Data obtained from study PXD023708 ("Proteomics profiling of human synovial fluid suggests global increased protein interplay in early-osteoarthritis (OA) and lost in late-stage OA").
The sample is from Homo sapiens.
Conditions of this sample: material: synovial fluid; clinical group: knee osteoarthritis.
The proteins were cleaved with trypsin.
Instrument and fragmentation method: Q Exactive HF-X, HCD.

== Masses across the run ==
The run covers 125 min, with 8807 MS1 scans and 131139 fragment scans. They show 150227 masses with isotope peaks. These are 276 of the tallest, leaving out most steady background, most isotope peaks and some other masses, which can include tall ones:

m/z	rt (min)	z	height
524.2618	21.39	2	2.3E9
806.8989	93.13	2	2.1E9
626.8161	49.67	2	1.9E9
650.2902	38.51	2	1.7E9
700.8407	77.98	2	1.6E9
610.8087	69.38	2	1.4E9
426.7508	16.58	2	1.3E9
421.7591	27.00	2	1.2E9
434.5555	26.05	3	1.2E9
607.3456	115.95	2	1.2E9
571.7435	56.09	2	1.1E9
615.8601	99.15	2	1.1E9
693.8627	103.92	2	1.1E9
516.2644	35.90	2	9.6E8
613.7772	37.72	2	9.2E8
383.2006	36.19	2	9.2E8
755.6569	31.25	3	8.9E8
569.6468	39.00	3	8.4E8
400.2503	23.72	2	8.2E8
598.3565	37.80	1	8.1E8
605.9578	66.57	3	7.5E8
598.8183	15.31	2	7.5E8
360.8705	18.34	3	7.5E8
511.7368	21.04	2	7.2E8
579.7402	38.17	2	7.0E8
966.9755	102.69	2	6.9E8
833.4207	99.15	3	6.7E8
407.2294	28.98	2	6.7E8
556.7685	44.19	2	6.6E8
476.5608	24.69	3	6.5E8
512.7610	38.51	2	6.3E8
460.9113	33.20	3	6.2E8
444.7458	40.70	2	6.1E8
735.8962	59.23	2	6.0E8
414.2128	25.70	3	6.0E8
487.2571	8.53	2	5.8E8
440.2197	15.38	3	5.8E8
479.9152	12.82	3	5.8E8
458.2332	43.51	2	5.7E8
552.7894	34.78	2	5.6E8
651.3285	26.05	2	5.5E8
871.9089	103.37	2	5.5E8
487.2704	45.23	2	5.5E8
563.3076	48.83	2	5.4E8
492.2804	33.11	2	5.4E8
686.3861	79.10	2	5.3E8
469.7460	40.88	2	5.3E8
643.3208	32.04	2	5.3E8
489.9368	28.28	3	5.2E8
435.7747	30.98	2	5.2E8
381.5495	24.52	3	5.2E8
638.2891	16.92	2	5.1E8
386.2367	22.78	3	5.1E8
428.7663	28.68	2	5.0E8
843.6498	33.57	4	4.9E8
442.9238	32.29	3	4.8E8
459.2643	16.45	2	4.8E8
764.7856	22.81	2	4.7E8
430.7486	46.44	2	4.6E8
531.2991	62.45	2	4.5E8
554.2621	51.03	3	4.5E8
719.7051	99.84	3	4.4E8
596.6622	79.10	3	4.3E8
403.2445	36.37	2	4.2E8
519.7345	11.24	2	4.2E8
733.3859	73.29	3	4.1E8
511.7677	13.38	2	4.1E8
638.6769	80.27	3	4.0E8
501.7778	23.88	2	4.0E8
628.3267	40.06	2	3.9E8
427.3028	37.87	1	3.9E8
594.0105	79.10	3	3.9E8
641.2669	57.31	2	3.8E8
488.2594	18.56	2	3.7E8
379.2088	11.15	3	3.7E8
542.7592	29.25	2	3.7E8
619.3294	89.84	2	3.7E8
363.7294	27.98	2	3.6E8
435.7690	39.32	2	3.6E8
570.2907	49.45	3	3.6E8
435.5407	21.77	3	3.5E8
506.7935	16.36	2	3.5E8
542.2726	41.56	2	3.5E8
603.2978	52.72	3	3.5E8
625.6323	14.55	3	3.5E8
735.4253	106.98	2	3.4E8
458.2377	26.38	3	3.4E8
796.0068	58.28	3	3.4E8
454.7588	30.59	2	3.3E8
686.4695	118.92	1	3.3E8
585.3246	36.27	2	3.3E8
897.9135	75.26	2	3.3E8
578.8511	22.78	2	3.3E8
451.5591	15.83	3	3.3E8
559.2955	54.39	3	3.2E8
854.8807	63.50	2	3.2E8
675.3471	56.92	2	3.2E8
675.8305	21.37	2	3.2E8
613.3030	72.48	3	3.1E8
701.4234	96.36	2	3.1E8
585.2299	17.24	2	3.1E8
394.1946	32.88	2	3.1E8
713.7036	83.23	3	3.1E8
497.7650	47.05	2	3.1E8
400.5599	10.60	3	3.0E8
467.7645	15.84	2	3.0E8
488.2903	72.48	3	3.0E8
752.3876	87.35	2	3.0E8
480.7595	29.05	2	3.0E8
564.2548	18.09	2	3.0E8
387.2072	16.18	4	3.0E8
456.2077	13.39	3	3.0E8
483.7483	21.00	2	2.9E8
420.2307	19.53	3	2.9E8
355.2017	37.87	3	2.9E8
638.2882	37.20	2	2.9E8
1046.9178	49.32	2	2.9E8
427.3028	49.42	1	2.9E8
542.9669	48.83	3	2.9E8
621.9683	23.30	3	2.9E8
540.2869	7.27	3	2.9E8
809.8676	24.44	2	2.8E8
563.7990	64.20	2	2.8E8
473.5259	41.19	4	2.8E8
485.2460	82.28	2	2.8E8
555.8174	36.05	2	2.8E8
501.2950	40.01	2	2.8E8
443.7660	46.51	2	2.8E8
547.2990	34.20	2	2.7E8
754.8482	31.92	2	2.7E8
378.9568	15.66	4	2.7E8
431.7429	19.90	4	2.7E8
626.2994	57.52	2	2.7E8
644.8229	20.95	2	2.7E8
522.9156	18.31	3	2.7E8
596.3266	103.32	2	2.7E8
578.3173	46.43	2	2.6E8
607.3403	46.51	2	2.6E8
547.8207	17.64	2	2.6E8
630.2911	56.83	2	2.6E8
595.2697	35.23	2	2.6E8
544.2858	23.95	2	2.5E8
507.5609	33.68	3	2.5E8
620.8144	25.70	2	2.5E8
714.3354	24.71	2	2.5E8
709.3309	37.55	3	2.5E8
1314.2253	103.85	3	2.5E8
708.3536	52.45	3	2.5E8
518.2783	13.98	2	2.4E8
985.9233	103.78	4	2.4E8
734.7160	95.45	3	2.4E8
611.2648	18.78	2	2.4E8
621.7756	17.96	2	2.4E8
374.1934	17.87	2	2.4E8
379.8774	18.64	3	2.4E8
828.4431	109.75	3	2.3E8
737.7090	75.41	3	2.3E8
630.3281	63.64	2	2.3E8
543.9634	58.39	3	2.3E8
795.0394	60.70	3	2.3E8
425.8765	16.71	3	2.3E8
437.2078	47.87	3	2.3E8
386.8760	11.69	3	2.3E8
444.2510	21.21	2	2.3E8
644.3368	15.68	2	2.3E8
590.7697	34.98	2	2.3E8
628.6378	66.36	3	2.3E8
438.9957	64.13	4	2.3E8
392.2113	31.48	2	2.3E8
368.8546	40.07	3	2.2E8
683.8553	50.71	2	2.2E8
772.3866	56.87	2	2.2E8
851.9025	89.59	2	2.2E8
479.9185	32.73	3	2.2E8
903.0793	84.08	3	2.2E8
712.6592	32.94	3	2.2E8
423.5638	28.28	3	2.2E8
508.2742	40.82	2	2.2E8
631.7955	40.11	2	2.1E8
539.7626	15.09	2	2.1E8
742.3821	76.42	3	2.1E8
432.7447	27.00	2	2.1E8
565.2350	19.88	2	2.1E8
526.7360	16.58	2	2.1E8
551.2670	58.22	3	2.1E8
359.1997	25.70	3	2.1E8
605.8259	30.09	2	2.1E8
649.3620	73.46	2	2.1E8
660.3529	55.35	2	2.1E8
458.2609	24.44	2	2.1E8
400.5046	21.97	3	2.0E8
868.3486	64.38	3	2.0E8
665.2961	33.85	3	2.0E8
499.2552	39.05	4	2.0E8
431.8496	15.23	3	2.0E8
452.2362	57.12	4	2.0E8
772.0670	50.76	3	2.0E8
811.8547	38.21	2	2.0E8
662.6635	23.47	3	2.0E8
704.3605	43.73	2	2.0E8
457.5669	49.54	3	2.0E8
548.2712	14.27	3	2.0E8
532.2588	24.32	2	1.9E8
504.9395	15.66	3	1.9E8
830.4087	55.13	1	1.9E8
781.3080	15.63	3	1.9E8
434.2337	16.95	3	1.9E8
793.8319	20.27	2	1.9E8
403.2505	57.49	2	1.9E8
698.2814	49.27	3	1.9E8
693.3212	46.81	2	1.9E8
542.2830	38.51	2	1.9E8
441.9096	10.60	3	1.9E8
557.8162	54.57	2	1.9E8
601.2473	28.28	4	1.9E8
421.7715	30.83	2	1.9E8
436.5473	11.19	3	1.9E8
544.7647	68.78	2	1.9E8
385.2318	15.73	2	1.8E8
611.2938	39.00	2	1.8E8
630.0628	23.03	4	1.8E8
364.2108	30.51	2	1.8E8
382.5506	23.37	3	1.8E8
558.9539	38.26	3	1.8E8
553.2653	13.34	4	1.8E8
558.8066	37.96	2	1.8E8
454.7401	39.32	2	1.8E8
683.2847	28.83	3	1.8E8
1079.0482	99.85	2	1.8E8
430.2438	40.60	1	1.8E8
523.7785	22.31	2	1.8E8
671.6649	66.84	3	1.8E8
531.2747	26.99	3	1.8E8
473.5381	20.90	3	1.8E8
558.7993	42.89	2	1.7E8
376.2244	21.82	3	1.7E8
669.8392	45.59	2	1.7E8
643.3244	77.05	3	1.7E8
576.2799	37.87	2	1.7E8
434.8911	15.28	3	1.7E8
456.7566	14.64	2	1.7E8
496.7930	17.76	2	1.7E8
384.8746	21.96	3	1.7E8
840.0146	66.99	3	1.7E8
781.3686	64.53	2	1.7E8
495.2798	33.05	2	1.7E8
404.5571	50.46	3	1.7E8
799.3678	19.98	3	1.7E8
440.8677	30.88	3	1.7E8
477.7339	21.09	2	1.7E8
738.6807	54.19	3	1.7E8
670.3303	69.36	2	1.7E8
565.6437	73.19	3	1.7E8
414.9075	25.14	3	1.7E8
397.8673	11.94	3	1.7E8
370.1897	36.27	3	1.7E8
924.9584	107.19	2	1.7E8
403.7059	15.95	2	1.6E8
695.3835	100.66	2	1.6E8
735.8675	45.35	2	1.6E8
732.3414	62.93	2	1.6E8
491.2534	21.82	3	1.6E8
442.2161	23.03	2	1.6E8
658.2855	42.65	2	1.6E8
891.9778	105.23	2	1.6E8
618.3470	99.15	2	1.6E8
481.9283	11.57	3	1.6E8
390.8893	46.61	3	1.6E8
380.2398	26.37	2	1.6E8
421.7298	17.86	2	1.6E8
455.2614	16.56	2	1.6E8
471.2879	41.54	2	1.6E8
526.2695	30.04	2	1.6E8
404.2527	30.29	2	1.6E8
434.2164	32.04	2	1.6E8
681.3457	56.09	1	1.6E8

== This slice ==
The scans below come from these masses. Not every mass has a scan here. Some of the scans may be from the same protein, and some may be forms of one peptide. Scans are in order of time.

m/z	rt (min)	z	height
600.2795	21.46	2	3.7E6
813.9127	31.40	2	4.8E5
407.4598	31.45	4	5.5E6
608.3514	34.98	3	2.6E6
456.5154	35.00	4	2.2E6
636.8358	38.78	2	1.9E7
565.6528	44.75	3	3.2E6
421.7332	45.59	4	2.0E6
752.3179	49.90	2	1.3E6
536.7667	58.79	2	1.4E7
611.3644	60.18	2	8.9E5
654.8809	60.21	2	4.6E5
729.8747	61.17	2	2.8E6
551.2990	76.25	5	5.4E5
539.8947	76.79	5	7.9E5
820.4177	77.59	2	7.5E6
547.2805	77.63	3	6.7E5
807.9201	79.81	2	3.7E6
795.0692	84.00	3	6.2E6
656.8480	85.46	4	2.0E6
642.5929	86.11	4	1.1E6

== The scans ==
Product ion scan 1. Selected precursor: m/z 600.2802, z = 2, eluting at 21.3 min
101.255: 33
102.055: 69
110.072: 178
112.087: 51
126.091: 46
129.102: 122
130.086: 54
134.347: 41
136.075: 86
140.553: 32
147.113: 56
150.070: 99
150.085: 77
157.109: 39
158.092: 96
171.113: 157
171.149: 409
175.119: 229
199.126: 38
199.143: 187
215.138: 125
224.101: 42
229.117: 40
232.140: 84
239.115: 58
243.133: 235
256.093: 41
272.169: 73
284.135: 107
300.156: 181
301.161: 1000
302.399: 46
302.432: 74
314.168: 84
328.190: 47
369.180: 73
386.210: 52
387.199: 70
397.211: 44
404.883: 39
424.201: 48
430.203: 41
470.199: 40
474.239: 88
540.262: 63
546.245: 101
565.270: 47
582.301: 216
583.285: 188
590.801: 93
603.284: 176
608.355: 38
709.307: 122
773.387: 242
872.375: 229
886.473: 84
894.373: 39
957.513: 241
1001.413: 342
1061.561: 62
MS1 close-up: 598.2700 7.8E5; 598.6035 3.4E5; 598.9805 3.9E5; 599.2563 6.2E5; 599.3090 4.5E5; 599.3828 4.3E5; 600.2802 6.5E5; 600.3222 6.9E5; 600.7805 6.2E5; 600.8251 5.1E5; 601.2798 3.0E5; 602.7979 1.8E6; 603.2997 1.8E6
Likeliest peptide: VVEYYC[+57.0215]NPR
Assignment confidence: 0.99
Fragment matches: {"E immonium": 102.055, "R-NH3 immonium": 112.087, "Y immonium": 136.075, "y1-H2O": 157.109, "y1-NH3": 158.092, "a2": 171.149, "y1": 175.119, "b2": 199.143, "y2": 272.169, "b3": 328.190, "y3": 386.210, "y4": 546.245, "y5": 709.307, "y6": 872.375, "y7": 1001.413}

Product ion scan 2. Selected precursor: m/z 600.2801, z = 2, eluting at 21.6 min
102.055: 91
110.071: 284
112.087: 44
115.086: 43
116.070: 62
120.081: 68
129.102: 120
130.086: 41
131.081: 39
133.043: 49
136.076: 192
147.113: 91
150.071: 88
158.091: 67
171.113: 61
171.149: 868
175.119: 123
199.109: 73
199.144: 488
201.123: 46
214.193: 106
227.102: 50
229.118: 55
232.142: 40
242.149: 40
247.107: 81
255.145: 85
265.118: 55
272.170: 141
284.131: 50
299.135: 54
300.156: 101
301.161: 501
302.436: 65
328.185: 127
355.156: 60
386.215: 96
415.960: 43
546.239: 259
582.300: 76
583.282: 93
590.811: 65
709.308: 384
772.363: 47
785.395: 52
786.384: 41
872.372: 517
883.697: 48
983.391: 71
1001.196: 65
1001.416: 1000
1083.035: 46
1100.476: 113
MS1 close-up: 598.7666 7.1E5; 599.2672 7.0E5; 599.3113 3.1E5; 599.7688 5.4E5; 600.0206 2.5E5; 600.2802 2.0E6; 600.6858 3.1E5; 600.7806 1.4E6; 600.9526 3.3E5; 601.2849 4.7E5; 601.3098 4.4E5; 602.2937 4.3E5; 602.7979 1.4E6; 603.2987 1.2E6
Same precursor as scan 1 and at about the same time. Recurring here: scan 1's b3, y1, y2, y3, y4, y5, y6 and y7.
Likeliest peptide: VVEYYC[+57.0215]NPR
Assignment confidence: 0.99
Fragment matches: {"E immonium": 102.055, "R-NH3 immonium": 112.087, "C(cam) immonium": 133.043, "Y immonium": 136.076, "y1-NH3": 158.091, "a2": 171.149, "y1": 175.119, "b2": 199.144, "internal VE-CO": 201.123, "internal VE": 229.118, "y2-NH3": 255.145, "y2": 272.170, "b3": 328.185, "y5^2": 355.156, "y3": 386.215, "y4": 546.239, "y5": 709.308, "y6": 872.372, "y7-H2O": 983.391, "y7": 1001.416, "y8": 1100.476}

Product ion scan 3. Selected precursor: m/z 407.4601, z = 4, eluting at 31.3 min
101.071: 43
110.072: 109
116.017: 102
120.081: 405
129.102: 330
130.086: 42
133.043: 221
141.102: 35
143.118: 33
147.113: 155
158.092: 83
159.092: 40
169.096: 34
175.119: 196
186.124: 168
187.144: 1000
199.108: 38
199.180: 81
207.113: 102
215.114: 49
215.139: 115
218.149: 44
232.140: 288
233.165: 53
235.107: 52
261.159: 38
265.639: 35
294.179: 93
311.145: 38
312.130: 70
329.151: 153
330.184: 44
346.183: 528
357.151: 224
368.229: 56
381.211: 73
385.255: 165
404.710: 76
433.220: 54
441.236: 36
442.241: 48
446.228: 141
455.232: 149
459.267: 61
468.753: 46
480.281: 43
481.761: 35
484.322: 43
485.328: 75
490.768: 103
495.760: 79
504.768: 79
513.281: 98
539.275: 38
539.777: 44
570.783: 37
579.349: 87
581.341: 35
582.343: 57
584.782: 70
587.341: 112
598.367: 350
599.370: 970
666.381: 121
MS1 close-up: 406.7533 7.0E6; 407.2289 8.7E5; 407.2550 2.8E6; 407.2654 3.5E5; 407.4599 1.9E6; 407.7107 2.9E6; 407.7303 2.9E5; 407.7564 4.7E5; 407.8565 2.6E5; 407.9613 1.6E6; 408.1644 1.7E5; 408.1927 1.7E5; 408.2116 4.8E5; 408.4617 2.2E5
Likeliest peptide: GKEGWIHTVC[+57.0215]INGR
Assignment confidence: 0.99
Fragment matches: {"H immonium": 110.072, "C(cam) immonium": 133.043, "y1-NH3": 158.092, "W immonium": 159.092, "b2-NH3": 169.096, "y1": 175.119, "b2": 186.124, "y2-NH3": 215.114, "y2": 232.140, "y3": 346.183, "b7^2": 404.710, "y4-NH3": 442.241, "b8-H2O^2": 446.228, "b8^2": 455.232, "y4": 459.267, "b9-H2O^2": 495.760, "b9^2": 504.768, "b10^2": 584.782}

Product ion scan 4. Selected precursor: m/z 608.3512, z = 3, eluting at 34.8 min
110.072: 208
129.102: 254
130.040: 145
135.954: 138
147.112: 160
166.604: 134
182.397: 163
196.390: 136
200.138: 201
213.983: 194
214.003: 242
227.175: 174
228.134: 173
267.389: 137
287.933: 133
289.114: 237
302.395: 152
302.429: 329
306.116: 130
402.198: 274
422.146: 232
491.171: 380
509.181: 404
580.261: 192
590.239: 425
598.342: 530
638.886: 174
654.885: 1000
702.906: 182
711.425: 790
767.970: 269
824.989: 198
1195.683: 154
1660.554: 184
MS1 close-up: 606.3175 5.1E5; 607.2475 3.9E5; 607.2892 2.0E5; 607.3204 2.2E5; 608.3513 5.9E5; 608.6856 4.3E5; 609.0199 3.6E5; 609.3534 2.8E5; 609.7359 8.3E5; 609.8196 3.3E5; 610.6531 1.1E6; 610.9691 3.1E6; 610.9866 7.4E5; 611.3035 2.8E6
Likeliest peptide: SSNLIILEEHLKNK[+57.0215]K
Assignment confidence: 0.15
Alternative assignments: SSNLIILEEHLK[+57.0215]NKK 0.15; SSNLIILEEH[+57.0215]LKNKK 0.10; other 0.60
Fragment matches (first sequence): {"H immonium": 110.072, "y1-H2O": 129.102, "y1": 147.112, "internal NL-CO": 200.138, "internal LI": 227.175, "internal NL": 228.134, "b3": 289.114, "b4": 402.198, "y9^2": 598.342, "y10^2": 654.885, "y11^2": 711.425, "y12^2": 767.970, "y13^2": 824.989, "y9": 1195.683}

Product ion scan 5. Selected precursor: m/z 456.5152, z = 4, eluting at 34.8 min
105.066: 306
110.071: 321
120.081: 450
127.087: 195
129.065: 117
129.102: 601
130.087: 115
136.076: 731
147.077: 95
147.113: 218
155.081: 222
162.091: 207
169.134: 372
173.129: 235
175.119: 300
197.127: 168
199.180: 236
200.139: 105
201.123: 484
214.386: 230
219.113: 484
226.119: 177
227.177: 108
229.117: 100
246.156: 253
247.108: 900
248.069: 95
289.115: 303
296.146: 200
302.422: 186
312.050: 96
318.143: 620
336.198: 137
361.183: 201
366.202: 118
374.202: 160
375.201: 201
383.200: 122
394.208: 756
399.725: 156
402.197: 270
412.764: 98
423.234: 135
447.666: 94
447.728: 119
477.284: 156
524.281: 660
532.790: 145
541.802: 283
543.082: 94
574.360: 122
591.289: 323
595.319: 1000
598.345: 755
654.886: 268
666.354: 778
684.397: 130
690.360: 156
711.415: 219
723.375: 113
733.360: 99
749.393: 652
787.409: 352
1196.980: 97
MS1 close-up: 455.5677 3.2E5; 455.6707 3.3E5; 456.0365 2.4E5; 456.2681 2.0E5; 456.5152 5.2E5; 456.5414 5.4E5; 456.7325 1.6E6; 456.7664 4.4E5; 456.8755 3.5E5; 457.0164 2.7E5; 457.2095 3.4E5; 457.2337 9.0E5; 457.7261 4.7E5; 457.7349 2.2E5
Likeliest peptide: SSNLIILEEHLK[+57.0215]NKK
Assignment confidence: 0.35
Alternative assignments: SSNLIILEEHLKNK[+57.0215]K 0.35; other 0.30
Fragment matches (first sequence): {"H immonium": 110.071, "y1-H2O": 129.102, "y1-NH3": 130.087, "a2": 147.077, "y1": 147.113, "b3": 289.115, "a4": 374.202, "b4": 402.197, "y6^2": 412.764, "y7^2": 477.284, "y8-H2O^2": 532.790, "y8^2": 541.802, "y4": 574.360, "y9^2": 598.345, "y10^2": 654.886, "y11^2": 711.415}

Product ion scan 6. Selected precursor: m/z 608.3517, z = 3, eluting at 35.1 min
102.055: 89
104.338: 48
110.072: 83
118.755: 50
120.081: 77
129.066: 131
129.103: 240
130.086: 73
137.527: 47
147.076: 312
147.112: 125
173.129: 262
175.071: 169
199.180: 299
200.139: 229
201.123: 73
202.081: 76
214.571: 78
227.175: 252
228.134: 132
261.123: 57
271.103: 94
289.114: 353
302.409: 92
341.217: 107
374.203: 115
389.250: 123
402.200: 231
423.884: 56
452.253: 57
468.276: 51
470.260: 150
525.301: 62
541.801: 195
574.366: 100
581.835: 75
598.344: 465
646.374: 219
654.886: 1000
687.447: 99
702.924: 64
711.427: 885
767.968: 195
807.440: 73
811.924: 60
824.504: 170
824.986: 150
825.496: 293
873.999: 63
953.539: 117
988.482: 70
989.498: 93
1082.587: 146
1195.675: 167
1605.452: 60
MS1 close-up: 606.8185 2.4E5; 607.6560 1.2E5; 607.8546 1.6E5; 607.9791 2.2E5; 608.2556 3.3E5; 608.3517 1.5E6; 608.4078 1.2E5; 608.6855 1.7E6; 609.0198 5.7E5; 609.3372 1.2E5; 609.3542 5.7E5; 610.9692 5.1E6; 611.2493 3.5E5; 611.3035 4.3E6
Likeliest peptide: SSNLIILEEHLK[+57.0215]NKK
Assignment confidence: 0.85
Alternative assignments: other 0.15
Fragment matches: {"E immonium": 102.055, "H immonium": 110.072, "y1-H2O": 129.103, "y1-NH3": 130.086, "a2": 147.076, "y1": 147.112, "b2": 175.071, "internal LI-CO": 199.180, "internal NL-CO": 200.139, "internal SN": 202.081, "internal LI": 227.175, "internal NL": 228.134, "a3": 261.123, "b3-H2O": 271.103, "b3": 289.114, "internal NLI": 341.217, "a4": 374.203, "y3": 389.250, "b4": 402.200, "y7-H2O^2": 468.276, "y8^2": 541.801, "y4": 574.366, "y9^2": 598.344, "y10-NH3^2": 646.374, "y10^2": 654.886, "y5": 687.447, "y11^2": 711.427, "y12^2": 767.968, "y6": 824.504, "y13^2": 824.986, "y8": 1082.587, "y9": 1195.675}

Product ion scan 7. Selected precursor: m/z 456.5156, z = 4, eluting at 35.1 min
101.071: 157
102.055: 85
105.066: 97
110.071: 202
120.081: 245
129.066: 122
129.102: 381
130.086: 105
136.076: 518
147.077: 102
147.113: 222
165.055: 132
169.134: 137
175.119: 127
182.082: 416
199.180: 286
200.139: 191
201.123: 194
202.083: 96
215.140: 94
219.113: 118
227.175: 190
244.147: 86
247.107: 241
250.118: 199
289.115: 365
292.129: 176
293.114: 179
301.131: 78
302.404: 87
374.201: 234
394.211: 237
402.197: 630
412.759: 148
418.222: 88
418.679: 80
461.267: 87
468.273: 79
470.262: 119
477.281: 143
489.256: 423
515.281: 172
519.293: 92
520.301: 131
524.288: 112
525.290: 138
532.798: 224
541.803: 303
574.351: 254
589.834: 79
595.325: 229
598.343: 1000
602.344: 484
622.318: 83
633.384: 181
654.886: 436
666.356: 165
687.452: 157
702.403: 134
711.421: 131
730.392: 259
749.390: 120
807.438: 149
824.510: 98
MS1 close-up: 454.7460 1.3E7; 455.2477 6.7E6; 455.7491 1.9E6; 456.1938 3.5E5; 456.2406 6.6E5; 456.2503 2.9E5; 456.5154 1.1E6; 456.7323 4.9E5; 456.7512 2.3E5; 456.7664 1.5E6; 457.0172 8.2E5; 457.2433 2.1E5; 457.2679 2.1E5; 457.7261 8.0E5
Likeliest peptide: SSNLIILEEHLK[+57.0215]NKK
Assignment confidence: 0.35
Alternative assignments: SSNLIILEEHLKNK[+57.0215]K 0.35; other 0.30
Fragment matches (first sequence): {"E immonium": 102.055, "H immonium": 110.071, "y1-H2O": 129.102, "y1-NH3": 130.086, "a2": 147.077, "y1": 147.113, "b3": 289.115, "a4": 374.201, "b4": 402.197, "y6^2": 412.759, "y7-H2O^2": 468.273, "y7^2": 477.281, "b5": 515.281, "y8-H2O^2": 532.798, "y8^2": 541.803, "y9-NH3^2": 589.834, "y9^2": 598.343, "y10^2": 654.886, "y5": 687.452, "y11^2": 711.421, "y6": 824.510}

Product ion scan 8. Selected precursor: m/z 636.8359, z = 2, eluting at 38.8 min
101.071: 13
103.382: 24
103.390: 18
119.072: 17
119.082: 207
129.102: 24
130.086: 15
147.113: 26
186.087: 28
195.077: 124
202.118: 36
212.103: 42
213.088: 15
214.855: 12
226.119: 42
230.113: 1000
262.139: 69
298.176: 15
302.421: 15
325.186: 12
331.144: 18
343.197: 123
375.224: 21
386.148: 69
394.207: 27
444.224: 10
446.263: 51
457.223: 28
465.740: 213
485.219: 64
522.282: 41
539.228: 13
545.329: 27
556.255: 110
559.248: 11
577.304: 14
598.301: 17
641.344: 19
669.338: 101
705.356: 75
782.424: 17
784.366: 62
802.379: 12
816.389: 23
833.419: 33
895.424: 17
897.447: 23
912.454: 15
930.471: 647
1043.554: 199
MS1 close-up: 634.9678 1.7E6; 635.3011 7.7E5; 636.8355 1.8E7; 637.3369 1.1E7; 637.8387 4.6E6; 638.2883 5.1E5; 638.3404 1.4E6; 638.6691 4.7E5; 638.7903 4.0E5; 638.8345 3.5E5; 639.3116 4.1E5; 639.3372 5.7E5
Likeliest peptide: TQLPQC[+57.0215]VAIDK
Assignment confidence: 0.99
Fragment matches: {"Q immonium": 101.071, "y1-H2O": 129.102, "y1-NH3": 130.086, "y1": 147.113, "a2": 202.118, "b2-H2O": 212.103, "b2-NH3": 213.088, "internal PQ": 226.119, "b2": 230.113, "y2": 262.139, "b3-H2O": 325.186, "internal C[+57.0215]VA": 331.144, "b3": 343.197, "y3": 375.224, "internal PQC[+57.0215]": 386.148, "internal C[+57.0215]VAI": 444.224, "y4": 446.263, "y8-NH3^2": 457.223, "y8^2": 465.740, "internal PQC[+57.0215]V": 485.219, "y9^2": 522.282, "y5": 545.329, "internal PQC[+57.0215]VA": 556.255, "y10-H2O^2": 577.304, "internal PQC[+57.0215]VAI": 669.338, "y6": 705.356, "y7-NH3": 816.389, "y7": 833.419, "y8-H2O": 912.454, "y8": 930.471, "y9": 1043.554}

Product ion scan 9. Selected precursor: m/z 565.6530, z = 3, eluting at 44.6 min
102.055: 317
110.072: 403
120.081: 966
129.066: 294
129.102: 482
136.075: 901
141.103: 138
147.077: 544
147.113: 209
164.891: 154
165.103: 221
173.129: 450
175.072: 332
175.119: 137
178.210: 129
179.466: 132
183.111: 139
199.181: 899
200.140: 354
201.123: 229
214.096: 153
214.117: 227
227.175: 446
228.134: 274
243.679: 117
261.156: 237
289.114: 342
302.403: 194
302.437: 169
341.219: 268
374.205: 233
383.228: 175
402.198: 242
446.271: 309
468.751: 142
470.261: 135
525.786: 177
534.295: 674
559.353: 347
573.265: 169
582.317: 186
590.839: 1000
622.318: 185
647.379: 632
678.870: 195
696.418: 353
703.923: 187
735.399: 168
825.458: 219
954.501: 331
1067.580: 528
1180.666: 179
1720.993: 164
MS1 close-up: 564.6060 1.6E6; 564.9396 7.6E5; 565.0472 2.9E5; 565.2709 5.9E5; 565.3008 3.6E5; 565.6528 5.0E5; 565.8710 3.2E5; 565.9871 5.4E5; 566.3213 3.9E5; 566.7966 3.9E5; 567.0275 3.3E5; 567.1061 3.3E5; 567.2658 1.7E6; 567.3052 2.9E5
Against scan 6, the neutral mass is about 128.10 Da lighter. Shared peaks include that scan's b2, b3, b4 and y1. Moved by the same mass: that scan's y3 to 261.156 (y2 here), y4 to 446.271 (y3 here), y5 to 559.353 (y4 here), y6 to 696.418 (y5 here), y8 to 954.501 (y7 here).
Likeliest peptide: SSNLIILEEHLK[+57.0215]NK
Assignment confidence: 0.90
Fragment matches: {"E immonium": 102.055, "H immonium": 110.072, "y1-H2O": 129.102, "a2": 147.077, "y1": 147.113, "b2": 175.072, "internal LI-CO": 199.181, "internal NL-CO": 200.140, "internal LI": 227.175, "internal NL": 228.134, "y2": 261.156, "b3": 289.114, "internal NLI": 341.219, "a4": 374.205, "b4": 402.198, "y3": 446.271, "y7-H2O^2": 468.751, "y8-NH3^2": 525.786, "y8^2": 534.295, "y4": 559.353, "y9^2": 590.839, "y10^2": 647.379, "y5": 696.418, "y11^2": 703.923, "y6": 825.458, "y7": 954.501, "y8": 1067.580, "y9": 1180.666}

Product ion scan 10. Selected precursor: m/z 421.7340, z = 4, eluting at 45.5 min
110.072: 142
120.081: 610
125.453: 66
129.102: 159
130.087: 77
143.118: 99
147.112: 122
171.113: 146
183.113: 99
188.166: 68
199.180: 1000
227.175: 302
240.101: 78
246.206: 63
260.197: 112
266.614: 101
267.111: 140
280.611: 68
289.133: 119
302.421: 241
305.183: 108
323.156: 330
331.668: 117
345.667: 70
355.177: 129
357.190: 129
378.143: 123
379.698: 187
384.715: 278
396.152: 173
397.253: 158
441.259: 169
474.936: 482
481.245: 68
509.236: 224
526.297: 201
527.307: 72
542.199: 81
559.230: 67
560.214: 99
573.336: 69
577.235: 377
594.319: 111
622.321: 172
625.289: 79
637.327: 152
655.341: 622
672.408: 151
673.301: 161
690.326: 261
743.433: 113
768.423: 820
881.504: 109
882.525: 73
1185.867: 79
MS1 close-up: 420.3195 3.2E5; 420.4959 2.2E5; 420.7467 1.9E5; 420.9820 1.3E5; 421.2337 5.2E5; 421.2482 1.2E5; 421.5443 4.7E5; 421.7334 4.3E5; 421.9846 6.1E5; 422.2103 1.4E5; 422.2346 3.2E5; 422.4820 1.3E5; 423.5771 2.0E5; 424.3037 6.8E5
Likeliest peptide: C[+57.0215]KSSNLIILEEHLK
Assignment confidence: 0.99
Fragment matches: {"H immonium": 110.072, "y1-H2O": 129.102, "y1-NH3": 130.087, "y1": 147.112, "internal LI-CO": 199.180, "internal LI": 227.175, "y2": 260.197, "internal EH": 267.111, "b5-NH3^2": 280.611, "b2": 289.133, "b6^2": 345.667, "internal EEH-H2O": 378.143, "y6^2": 384.715, "internal EEH": 396.152, "y3": 397.253, "y7^2": 441.259, "internal LEEH": 509.236, "y4": 526.297, "b5-H2O": 559.230, "b5-NH3": 560.214, "b5": 577.235, "y5-H2O": 637.327, "y5": 655.341, "b6-NH3": 673.301, "b6": 690.326, "y6": 768.423, "y7": 881.504}

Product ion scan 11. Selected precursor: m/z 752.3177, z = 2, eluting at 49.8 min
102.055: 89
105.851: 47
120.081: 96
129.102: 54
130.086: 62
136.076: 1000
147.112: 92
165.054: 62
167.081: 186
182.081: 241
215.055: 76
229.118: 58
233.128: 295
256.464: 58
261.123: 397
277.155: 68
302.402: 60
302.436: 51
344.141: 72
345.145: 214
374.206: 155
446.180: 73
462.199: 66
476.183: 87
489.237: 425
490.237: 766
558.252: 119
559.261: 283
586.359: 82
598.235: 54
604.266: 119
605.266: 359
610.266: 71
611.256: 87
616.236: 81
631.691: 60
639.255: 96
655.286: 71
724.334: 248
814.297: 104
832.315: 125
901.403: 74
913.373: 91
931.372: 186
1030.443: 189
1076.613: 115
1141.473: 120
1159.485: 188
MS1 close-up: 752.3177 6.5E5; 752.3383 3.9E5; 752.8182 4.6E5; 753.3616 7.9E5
Likeliest peptide: EEYGHSEVVEYY
Assignment confidence: 0.99
Fragment matches: {"a1": 102.055, "Y immonium": 136.076, "y1": 182.081, "y2": 345.145, "b5-H2O": 598.235, "b5": 616.236, "b7-H2O": 814.297, "b7": 832.315, "b8-H2O": 913.373, "b8": 931.372, "b9": 1030.443, "b10-H2O": 1141.473, "b10": 1159.485}

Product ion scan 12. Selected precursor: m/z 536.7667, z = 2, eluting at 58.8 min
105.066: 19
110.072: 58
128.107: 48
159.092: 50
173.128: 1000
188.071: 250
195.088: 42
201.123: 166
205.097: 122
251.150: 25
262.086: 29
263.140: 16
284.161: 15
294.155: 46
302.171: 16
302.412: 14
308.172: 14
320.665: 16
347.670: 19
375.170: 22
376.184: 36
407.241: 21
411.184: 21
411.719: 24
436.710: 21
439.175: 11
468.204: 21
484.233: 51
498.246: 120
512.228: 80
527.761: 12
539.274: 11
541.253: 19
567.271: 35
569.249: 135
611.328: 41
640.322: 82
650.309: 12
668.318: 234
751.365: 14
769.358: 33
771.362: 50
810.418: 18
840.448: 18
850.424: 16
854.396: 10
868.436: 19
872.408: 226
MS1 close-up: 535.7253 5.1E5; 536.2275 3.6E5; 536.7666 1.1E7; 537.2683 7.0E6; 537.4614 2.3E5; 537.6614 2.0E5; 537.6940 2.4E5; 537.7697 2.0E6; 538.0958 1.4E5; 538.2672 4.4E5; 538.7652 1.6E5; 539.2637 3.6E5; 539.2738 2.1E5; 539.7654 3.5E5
Likeliest peptide: SITC[+57.0215]IHGVW
Assignment confidence: 0.99
Fragment matches: {"H immonium": 110.072, "W immonium": 159.092, "a2": 173.128, "internal HG": 195.088, "b2": 201.123, "y1": 205.097, "internal IH": 251.150, "internal TC[+57.0215]": 262.086, "b3-H2O": 284.161, "internal HGV": 294.155, "b3": 302.171, "internal IHG": 308.172, "b6-H2O^2": 347.670, "internal ITC[+57.0215]": 375.170, "b7-H2O^2": 376.184, "internal IHGV": 407.241, "internal C[+57.0215]IH": 411.184, "y7^2": 436.710, "internal C[+57.0215]IHG": 468.204, "y4": 498.246, "internal TC[+57.0215]IH": 512.228, "precursor-H2O^2": 527.761, "y5": 611.328, "y6": 771.362, "b8-H2O": 850.424, "y7-H2O": 854.396, "b8": 868.436, "y7": 872.408}

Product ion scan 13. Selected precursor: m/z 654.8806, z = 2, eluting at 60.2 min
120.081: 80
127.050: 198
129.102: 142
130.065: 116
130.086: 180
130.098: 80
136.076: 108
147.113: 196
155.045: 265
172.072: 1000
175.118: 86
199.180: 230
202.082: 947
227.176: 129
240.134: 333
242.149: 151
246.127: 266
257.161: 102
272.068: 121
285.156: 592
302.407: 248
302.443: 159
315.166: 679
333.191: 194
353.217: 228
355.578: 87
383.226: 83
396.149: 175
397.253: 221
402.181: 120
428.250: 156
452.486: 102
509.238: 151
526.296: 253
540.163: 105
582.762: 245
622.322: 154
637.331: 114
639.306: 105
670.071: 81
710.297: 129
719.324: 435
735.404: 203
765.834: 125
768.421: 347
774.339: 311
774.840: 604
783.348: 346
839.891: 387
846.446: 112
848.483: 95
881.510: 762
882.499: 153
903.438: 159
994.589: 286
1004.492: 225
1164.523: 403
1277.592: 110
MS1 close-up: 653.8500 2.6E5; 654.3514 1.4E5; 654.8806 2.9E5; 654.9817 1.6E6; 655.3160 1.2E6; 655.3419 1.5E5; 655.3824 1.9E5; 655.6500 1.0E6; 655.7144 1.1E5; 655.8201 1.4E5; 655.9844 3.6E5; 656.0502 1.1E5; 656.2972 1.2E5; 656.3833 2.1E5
Against scan 10, the neutral mass is about 375.16 Da lighter. The peaks in common include scan 10's y1, y3, y4, y6 and y7. Shifted by that mass: scan 10's b6 to 315.166 (b3 here).
Likeliest peptide: SNLIILEEHLK
Assignment confidence: 0.99
Fragment matches: {"y1-H2O": 129.102, "y1-NH3": 130.086, "y1": 147.113, "b2": 202.082, "b3": 315.166, "internal EEH": 396.149, "y3": 397.253, "b4": 428.250, "internal LEEH": 509.238, "y4": 526.296, "y5-H2O": 637.331, "y6": 768.421, "y7": 881.510, "y8": 994.589}

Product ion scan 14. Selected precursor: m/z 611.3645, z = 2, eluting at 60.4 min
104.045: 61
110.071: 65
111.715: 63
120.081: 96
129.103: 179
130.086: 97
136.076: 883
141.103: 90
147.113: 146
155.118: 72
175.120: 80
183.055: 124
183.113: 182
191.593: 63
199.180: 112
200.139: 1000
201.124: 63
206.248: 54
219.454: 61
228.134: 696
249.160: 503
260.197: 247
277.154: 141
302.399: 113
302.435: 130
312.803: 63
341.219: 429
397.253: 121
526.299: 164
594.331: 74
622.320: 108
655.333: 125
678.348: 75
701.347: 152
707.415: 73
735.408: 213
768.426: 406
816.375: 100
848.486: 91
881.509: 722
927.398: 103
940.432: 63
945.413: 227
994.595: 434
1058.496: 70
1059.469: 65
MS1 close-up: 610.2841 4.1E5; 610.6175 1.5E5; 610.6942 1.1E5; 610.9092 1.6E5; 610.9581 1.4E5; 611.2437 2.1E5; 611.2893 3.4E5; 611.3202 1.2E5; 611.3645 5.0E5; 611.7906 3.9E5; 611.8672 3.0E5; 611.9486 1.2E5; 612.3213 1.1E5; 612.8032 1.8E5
Relative to scan 13, the neutral mass is about 87.03 Da lighter. The peaks in common include scan 13's y1, y3, y4, y6, y7 and y8. Moved by the same mass: that scan's b3 to 228.134 (b2 here), b4 to 341.219 (b3 here).
Likeliest peptide: NLIILEEHLK
Assignment confidence: 0.99
Fragment matches: {"H immonium": 110.071, "y1-H2O": 129.103, "y1-NH3": 130.086, "y1": 147.113, "a2": 200.139, "b2": 228.134, "y2": 260.197, "b3": 341.219, "y3": 397.253, "y4": 526.299, "y6": 768.426, "y7": 881.509, "y8": 994.595}

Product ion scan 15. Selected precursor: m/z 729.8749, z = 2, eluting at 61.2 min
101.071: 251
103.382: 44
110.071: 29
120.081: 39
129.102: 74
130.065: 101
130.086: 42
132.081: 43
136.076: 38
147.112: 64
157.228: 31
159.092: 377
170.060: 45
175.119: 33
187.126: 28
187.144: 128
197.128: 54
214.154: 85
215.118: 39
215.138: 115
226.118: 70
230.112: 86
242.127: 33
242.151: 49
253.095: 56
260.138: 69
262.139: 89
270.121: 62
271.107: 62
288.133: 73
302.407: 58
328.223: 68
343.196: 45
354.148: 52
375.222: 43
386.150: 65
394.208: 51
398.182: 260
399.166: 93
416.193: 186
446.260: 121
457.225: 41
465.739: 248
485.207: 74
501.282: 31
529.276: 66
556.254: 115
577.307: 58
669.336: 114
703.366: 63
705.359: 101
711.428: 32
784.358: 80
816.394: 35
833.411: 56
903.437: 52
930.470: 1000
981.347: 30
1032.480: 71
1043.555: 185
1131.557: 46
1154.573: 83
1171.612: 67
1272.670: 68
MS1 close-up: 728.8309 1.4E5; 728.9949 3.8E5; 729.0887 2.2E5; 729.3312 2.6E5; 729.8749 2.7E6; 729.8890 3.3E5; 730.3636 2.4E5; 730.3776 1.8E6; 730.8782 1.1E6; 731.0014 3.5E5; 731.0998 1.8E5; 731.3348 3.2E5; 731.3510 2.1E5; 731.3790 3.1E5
Against scan 8, the neutral mass is about 186.08 Da heavier. The peaks in common include that scan's y2, y3, y4, y6, y7, y8, y8^2 and y9. Shifted by that mass: that scan's b2 to 416.193 (b3 here), b3 to 529.276 (b4 here).
Likeliest peptide: WTQLPQC[+57.0215]VAIDK
Assignment confidence: 0.99
Fragment matches: {"Q immonium": 101.071, "y1-H2O": 129.102, "y1-NH3": 130.086, "y1": 147.112, "W immonium": 159.092, "internal QL-CO": 214.154, "internal PQ": 226.118, "internal TQ": 230.112, "internal QL": 242.151, "a2": 260.138, "y2": 262.139, "b2-H2O": 270.121, "b2": 288.133, "internal TQL": 343.196, "y3": 375.222, "internal PQC[+57.0215]": 386.150, "b3-H2O": 398.182, "b3-NH3": 399.166, "b3": 416.193, "y4": 446.260, "y8-NH3^2": 457.225, "y8^2": 465.739, "a4": 501.282, "b4": 529.276, "internal PQC[+57.0215]VA": 556.254, "y10-H2O^2": 577.307, "internal PQC[+57.0215]VAI": 669.336, "y6": 705.359, "y7-NH3": 816.394, "y7": 833.411, "y8": 930.470, "y9": 1043.555, "y10": 1171.612, "y11": 1272.670}

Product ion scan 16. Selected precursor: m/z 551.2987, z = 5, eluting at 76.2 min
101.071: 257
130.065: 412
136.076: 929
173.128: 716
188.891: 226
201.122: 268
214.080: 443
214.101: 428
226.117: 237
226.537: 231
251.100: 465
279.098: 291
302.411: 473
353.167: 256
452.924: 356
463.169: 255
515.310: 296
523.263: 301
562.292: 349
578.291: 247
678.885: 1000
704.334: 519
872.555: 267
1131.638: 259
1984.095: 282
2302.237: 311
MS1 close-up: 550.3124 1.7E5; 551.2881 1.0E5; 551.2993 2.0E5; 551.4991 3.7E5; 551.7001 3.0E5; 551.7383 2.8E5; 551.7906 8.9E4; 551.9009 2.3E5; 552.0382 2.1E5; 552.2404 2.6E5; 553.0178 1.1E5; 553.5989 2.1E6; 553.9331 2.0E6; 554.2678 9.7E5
Likeliest peptide: SITC[+57.0215]IHGVWTQLPQC[+57.0215]VAIDKLK[+57.0215]K
Assignment confidence: 0.15
Alternative assignments: SITC[+57.0215]IHGVWTQLPQC[+57.0215]VAIDK[+57.0215]LKK 0.15; other 0.70
Fragment matches (first sequence): {"Q immonium": 101.071, "a2": 173.128, "b2": 201.122, "y11^3": 452.924, "b10^2": 578.291, "y11^2": 678.885, "y7": 872.555, "y9": 1131.638, "y16": 1984.095}

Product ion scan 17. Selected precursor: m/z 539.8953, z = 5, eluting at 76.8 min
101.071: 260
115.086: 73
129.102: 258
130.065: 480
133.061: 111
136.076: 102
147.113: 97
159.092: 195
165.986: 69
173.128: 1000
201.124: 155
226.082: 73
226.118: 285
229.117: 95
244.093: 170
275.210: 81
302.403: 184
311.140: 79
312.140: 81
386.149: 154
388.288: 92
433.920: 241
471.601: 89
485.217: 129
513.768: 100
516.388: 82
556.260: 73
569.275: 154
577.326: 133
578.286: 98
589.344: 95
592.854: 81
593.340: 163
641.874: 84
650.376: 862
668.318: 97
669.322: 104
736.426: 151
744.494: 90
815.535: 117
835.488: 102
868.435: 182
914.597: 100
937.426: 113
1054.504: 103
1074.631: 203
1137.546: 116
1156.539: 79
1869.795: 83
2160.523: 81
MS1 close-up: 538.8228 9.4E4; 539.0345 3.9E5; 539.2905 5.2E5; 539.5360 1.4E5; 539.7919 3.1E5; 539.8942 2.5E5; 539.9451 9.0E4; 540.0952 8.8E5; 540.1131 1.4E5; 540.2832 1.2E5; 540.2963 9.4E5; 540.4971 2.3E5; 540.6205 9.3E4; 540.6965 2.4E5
Likeliest peptide: SITC[+57.0215]IHGVWTQLPQC[+57.0215]VAIDKLKK
Assignment confidence: 0.99
Fragment matches: {"Q immonium": 101.071, "y1-H2O": 129.102, "y1": 147.113, "W immonium": 159.092, "a2": 173.128, "b2": 201.124, "internal PQ": 226.118, "internal ID": 229.117, "y2": 275.210, "internal PQC[+57.0215]": 386.149, "y3": 388.288, "y11^3": 433.920, "internal PQC[+57.0215]V": 485.217, "y4": 516.388, "b10-H2O^2": 569.275, "b10^2": 578.286, "y10-H2O^2": 592.854, "y10-NH3^2": 593.340, "y11-NH3^2": 641.874, "y11^2": 650.376, "y6": 744.494, "y7": 815.535, "b8": 868.435, "y8": 914.597, "b9": 1054.504, "y9": 1074.631, "b10-H2O": 1137.546}

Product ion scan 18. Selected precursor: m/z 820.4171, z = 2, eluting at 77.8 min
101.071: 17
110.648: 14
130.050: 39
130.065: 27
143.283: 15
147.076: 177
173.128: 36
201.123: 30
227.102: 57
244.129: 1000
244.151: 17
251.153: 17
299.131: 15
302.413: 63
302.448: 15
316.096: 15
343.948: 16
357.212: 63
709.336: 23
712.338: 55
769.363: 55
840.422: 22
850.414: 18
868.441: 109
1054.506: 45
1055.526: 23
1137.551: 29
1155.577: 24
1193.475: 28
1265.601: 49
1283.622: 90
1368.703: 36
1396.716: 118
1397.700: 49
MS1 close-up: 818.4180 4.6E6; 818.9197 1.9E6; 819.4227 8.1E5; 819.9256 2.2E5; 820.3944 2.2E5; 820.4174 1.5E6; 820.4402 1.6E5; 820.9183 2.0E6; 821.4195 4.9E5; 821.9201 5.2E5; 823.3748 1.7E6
Relative to scan 17, the neutral mass is about 1055.62 Da lighter. Shared peaks include that scan's b2, b8 and b9.
Likeliest peptide: SITC[+57.0215]IHGVWTQLPQ
Assignment confidence: 0.99
Fragment matches: {"Q immonium": 101.071, "y1-NH3": 130.050, "y1": 147.076, "a2": 173.128, "b2": 201.123, "y2-NH3": 227.102, "y2": 244.129, "y3": 357.212, "b6": 712.338, "b7": 769.363, "b8-H2O": 850.414, "b8": 868.441, "b9": 1054.506, "b10-H2O": 1137.551, "b10": 1155.577, "b11-H2O": 1265.601, "b11": 1283.622, "a12": 1368.703, "b12": 1396.716}

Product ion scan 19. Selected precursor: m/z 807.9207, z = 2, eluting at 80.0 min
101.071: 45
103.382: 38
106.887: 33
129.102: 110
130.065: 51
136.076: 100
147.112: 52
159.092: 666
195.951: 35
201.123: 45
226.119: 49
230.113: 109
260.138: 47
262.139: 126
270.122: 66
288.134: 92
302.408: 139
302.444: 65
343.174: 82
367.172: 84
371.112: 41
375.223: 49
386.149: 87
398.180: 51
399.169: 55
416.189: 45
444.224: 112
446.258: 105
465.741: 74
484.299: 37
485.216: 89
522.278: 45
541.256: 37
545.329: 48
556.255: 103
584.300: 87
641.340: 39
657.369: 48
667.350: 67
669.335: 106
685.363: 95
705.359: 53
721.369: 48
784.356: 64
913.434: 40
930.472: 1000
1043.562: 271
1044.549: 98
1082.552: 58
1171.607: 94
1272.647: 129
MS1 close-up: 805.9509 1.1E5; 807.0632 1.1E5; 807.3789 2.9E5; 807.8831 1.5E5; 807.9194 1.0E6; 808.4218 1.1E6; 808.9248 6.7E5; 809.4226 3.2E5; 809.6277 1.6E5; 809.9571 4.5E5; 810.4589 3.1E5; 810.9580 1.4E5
Compared with scan 15, the neutral mass is about 156.09 Da heavier. Shared peaks include that scan's y3, y4, y6, y8, y8^2, y9, y10 and y11. Shifted by that mass: scan 15's b2 to 444.224 (b4 here), b4 to 685.363 (b6 here).
Likeliest peptide: GVWTQLPQC[+57.0215]VAIDK
Assignment confidence: 0.99
Fragment matches: {"Q immonium": 101.071, "a2": 129.102, "y1": 147.112, "W immonium": 159.092, "internal PQ": 226.119, "internal TQ": 230.113, "internal WT-CO": 260.138, "y2": 262.139, "internal WT-H2O": 270.122, "internal WT": 288.134, "b3": 343.174, "y3": 375.223, "internal PQC[+57.0215]": 386.149, "internal WTQ-H2O": 398.180, "internal WTQ": 416.189, "b4": 444.224, "y4": 446.258, "y8^2": 465.741, "internal PQC[+57.0215]V": 485.216, "y9^2": 522.278, "y5": 545.329, "internal PQC[+57.0215]VA": 556.255, "a6": 657.369, "b6-H2O": 667.350, "internal PQC[+57.0215]VAI": 669.335, "b6": 685.363, "y6": 705.359, "y12-NH3^2": 721.369, "y8-NH3": 913.434, "y8": 930.472, "y9": 1043.562, "y10": 1171.607, "y11": 1272.647}

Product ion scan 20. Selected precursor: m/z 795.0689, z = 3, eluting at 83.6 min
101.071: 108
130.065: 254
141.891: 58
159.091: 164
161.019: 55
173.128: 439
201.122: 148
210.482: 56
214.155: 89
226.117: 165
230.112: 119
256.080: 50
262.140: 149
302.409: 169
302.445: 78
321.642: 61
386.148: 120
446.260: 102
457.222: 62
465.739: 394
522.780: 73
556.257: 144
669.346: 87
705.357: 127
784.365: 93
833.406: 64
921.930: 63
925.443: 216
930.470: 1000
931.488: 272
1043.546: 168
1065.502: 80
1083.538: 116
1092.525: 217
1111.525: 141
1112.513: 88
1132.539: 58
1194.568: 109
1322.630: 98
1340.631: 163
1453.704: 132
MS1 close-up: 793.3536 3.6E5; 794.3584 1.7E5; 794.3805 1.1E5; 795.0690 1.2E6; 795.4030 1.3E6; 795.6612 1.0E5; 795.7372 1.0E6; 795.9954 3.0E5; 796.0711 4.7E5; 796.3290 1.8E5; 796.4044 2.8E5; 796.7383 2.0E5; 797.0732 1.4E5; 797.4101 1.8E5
Likeliest peptide: SITC[+57.0215]IH[+57.0215]GVWTQLPQC[+57.0215]VAIDK
Assignment confidence: 0.35
Alternative assignments: other 0.65
Fragment matches: {"Q immonium": 101.071, "W immonium": 159.091, "a2": 173.128, "b2": 201.122, "internal PQ": 226.117, "internal TQ": 230.112, "y2": 262.140, "internal PQC[+57.0215]": 386.148, "y4": 446.260, "y8-NH3^2": 457.222, "y8^2": 465.739, "b9^2": 556.257, "y6": 705.357, "y7": 833.406, "b8": 925.443, "y8": 930.470, "y9": 1043.546, "y18-NH3^2": 1083.538, "b9": 1111.525, "b10-H2O": 1194.568, "b11-H2O": 1322.630, "b11": 1340.631, "b12": 1453.704}

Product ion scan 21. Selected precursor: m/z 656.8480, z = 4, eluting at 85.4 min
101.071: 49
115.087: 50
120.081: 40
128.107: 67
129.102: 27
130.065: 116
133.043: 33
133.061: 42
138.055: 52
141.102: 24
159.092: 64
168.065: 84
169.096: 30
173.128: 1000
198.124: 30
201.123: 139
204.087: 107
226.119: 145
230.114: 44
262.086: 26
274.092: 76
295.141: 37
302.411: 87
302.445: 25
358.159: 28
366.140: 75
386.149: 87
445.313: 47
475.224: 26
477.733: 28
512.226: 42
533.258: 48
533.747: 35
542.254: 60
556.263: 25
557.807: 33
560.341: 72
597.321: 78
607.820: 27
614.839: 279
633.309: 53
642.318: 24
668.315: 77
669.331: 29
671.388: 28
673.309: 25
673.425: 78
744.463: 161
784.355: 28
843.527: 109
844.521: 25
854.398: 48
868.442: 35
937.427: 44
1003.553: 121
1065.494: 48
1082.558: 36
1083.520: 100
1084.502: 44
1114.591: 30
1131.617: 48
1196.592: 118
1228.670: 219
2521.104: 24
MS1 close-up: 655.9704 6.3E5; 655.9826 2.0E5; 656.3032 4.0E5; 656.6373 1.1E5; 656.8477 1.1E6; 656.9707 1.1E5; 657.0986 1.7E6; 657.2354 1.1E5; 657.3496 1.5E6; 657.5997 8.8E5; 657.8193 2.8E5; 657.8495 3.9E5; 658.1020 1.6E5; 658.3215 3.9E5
Compared with scan 17, this peptide measures about 71.08 Da lighter. Shared peaks include that scan's b2 and b8. Shifted by that mass: scan 17's y4 to 445.313 (y3 here), y6 to 673.425 (y5 here), y7 to 744.463 (y6 here), y8 to 843.527 (y7 here), y9 to 1003.553 (y8 here).
Likeliest peptide: SITC[+57.0215]IHGVWTQLPQC[+57.0215]VAIDK[+57.0215]LK
Assignment confidence: 0.70
Alternative assignments: other 0.30
Fragment matches: {"Q immonium": 101.071, "y1-H2O": 129.102, "C(cam) immonium": 133.043, "W immonium": 159.092, "a2": 173.128, "internal PQ-CO": 198.124, "b2": 201.123, "internal PQ": 226.119, "internal TQ": 230.114, "internal TC[+57.0215]": 262.086, "internal PQC[+57.0215]": 386.149, "y3": 445.313, "internal TC[+57.0215]IH": 512.226, "y9-NH3^2": 557.807, "y4": 560.341, "y10^2": 614.839, "b11-H2O^2": 633.309, "b11^2": 642.318, "y11^2": 671.388, "y5": 673.425, "y6": 744.463, "y7": 843.527, "b8": 868.442, "y8": 1003.553, "y9-NH3": 1114.591, "y9": 1131.617, "y10": 1228.670}

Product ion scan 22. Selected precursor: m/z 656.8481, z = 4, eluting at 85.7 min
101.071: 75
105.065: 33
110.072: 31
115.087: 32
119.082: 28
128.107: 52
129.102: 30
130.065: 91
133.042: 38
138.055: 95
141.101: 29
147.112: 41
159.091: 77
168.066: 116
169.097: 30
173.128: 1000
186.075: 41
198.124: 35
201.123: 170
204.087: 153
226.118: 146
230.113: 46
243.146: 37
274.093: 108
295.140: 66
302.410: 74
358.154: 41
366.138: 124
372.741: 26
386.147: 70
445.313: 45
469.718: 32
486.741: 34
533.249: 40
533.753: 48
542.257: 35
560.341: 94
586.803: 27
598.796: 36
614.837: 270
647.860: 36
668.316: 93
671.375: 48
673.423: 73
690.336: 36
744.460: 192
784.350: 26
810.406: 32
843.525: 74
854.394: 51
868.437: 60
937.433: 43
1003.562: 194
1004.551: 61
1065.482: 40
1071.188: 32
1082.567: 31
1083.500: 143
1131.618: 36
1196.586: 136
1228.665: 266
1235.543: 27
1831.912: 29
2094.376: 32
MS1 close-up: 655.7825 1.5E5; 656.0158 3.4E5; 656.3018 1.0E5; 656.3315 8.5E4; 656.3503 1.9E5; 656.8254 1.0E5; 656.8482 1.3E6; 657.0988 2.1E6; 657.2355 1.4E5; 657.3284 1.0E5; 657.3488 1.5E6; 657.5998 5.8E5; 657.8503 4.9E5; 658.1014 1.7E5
Against scan 17, this peptide measures about 71.08 Da lighter. Recurring here: that scan's b2, b8 and y1. Shifted by that mass: scan 17's y4 to 445.313 (y3 here), y6 to 673.423 (y5 here), y7 to 744.460 (y6 here), y8 to 843.525 (y7 here), y9 to 1003.562 (y8 here).
Likeliest peptide: SITC[+57.0215]IHGVWTQLPQC[+57.0215]VAIDK[+57.0215]LK
Assignment confidence: 0.75
Alternative assignments: other 0.25
Fragment matches: {"Q immonium": 101.071, "H immonium": 110.072, "y1-H2O": 129.102, "C(cam) immonium": 133.042, "y1": 147.112, "W immonium": 159.091, "a2": 173.128, "internal PQ-CO": 198.124, "b2": 201.123, "internal PQ": 226.118, "internal TQ": 230.113, "internal PQC[+57.0215]": 386.147, "y3": 445.313, "y4": 560.341, "y10^2": 614.837, "y11^2": 671.375, "y5": 673.423, "b12-NH3^2": 690.336, "y6": 744.460, "y7": 843.525, "b8": 868.437, "y8": 1003.562, "y9": 1131.618, "y10": 1228.665}

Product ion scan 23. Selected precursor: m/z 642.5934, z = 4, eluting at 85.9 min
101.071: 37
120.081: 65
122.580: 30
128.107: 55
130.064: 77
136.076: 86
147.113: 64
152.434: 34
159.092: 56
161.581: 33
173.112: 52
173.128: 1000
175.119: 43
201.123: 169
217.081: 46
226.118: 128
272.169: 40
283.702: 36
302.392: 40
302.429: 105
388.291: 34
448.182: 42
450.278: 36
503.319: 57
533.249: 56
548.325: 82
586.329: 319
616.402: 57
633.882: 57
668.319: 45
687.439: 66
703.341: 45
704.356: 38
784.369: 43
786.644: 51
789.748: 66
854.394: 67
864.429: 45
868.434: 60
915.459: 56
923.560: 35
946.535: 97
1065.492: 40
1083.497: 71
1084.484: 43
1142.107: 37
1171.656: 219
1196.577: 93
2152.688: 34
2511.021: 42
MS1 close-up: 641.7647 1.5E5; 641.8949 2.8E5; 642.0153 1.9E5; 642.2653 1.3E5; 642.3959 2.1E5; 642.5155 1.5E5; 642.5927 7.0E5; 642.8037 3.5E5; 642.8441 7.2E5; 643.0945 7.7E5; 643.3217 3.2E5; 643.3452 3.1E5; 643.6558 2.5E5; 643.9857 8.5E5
Relative to scan 17, the neutral mass is about 128.10 Da lighter. Shared peaks include scan 17's b2, b8 and y1. Moved by the same mass, divided by the ion's charge: that scan's y4 to 388.291 (y3 here), y6 to 616.402 (y5 here), y7 to 687.439 (y6 here), y9 to 946.535 (y8 here), y11^2 to 586.329 (y10^2 here).
Likeliest peptide: SITC[+57.0215]IHGVWTQLPQC[+57.0215]VAIDKLK
Assignment confidence: 0.90
Fragment matches: {"Q immonium": 101.071, "y1": 147.113, "W immonium": 159.092, "a2": 173.128, "b2": 201.123, "internal PQ": 226.118, "y3": 388.291, "y4": 503.319, "y10^2": 586.329, "y5": 616.402, "y6": 687.439, "y20^3": 789.748, "b8": 868.434, "y8": 946.535, "y10": 1171.656}

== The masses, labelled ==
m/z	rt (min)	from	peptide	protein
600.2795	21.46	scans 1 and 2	VVEYYC[+57.0215]NPR	CFH
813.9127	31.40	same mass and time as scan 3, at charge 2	GKEGWIHTVC[+57.0215]INGR	CFH
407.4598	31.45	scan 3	GKEGWIHTVC[+57.0215]INGR	CFH
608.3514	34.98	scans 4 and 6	SSNLIILEEHLK[+57.0215]NKK	CFH
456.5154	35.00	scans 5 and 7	SSNLIILEEHLK[+57.0215]NKK (only a guess)	CFH, if the peptide is right
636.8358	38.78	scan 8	TQLPQC[+57.0215]VAIDK	CFH
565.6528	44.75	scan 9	SSNLIILEEHLK[+57.0215]NK	CFH
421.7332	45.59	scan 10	C[+57.0215]KSSNLIILEEHLK	CFH
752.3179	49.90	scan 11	EEYGHSEVVEYY	CFH
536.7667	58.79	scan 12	SITC[+57.0215]IHGVW	CFH
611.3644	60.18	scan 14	NLIILEEHLK	CFH
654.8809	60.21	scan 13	SNLIILEEHLK	CFH
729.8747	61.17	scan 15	WTQLPQC[+57.0215]VAIDK	CFH
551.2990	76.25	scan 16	SITC[+57.0215]IHGVWTQLPQC[+57.0215]VAIDKLK[+57.0215]K (only a guess)	CFH, if the peptide is right
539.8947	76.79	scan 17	SITC[+57.0215]IHGVWTQLPQC[+57.0215]VAIDKLKK	CFH
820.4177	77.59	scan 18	SITC[+57.0215]IHGVWTQLPQ	CFH
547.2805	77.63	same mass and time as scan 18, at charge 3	SITC[+57.0215]IHGVWTQLPQ	CFH
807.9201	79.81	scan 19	GVWTQLPQC[+57.0215]VAIDK	CFH
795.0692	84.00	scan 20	SITC[+57.0215]IH[+57.0215]GVWTQLPQC[+57.0215]VAIDK (only a guess)	CFH, if the peptide is right
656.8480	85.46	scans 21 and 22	SITC[+57.0215]IHGVWTQLPQC[+57.0215]VAIDK[+57.0215]LK (uncertain)	CFH, if the peptide is right
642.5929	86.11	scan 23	SITC[+57.0215]IHGVWTQLPQC[+57.0215]VAIDKLK	CFH

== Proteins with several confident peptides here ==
- Scans 1, 2, 3, 6, 8, 9, 10, 11, 12, 13, 14, 15, 17, 18, 19 and 23: 15 peptides of Complement factor H (CFH, P08603). These scans cover residues 647-662, 730-769 and 783-796 of its 1231 residues. Scans 4, 5, 7, 16, 20, 21 and 22 may belong here too.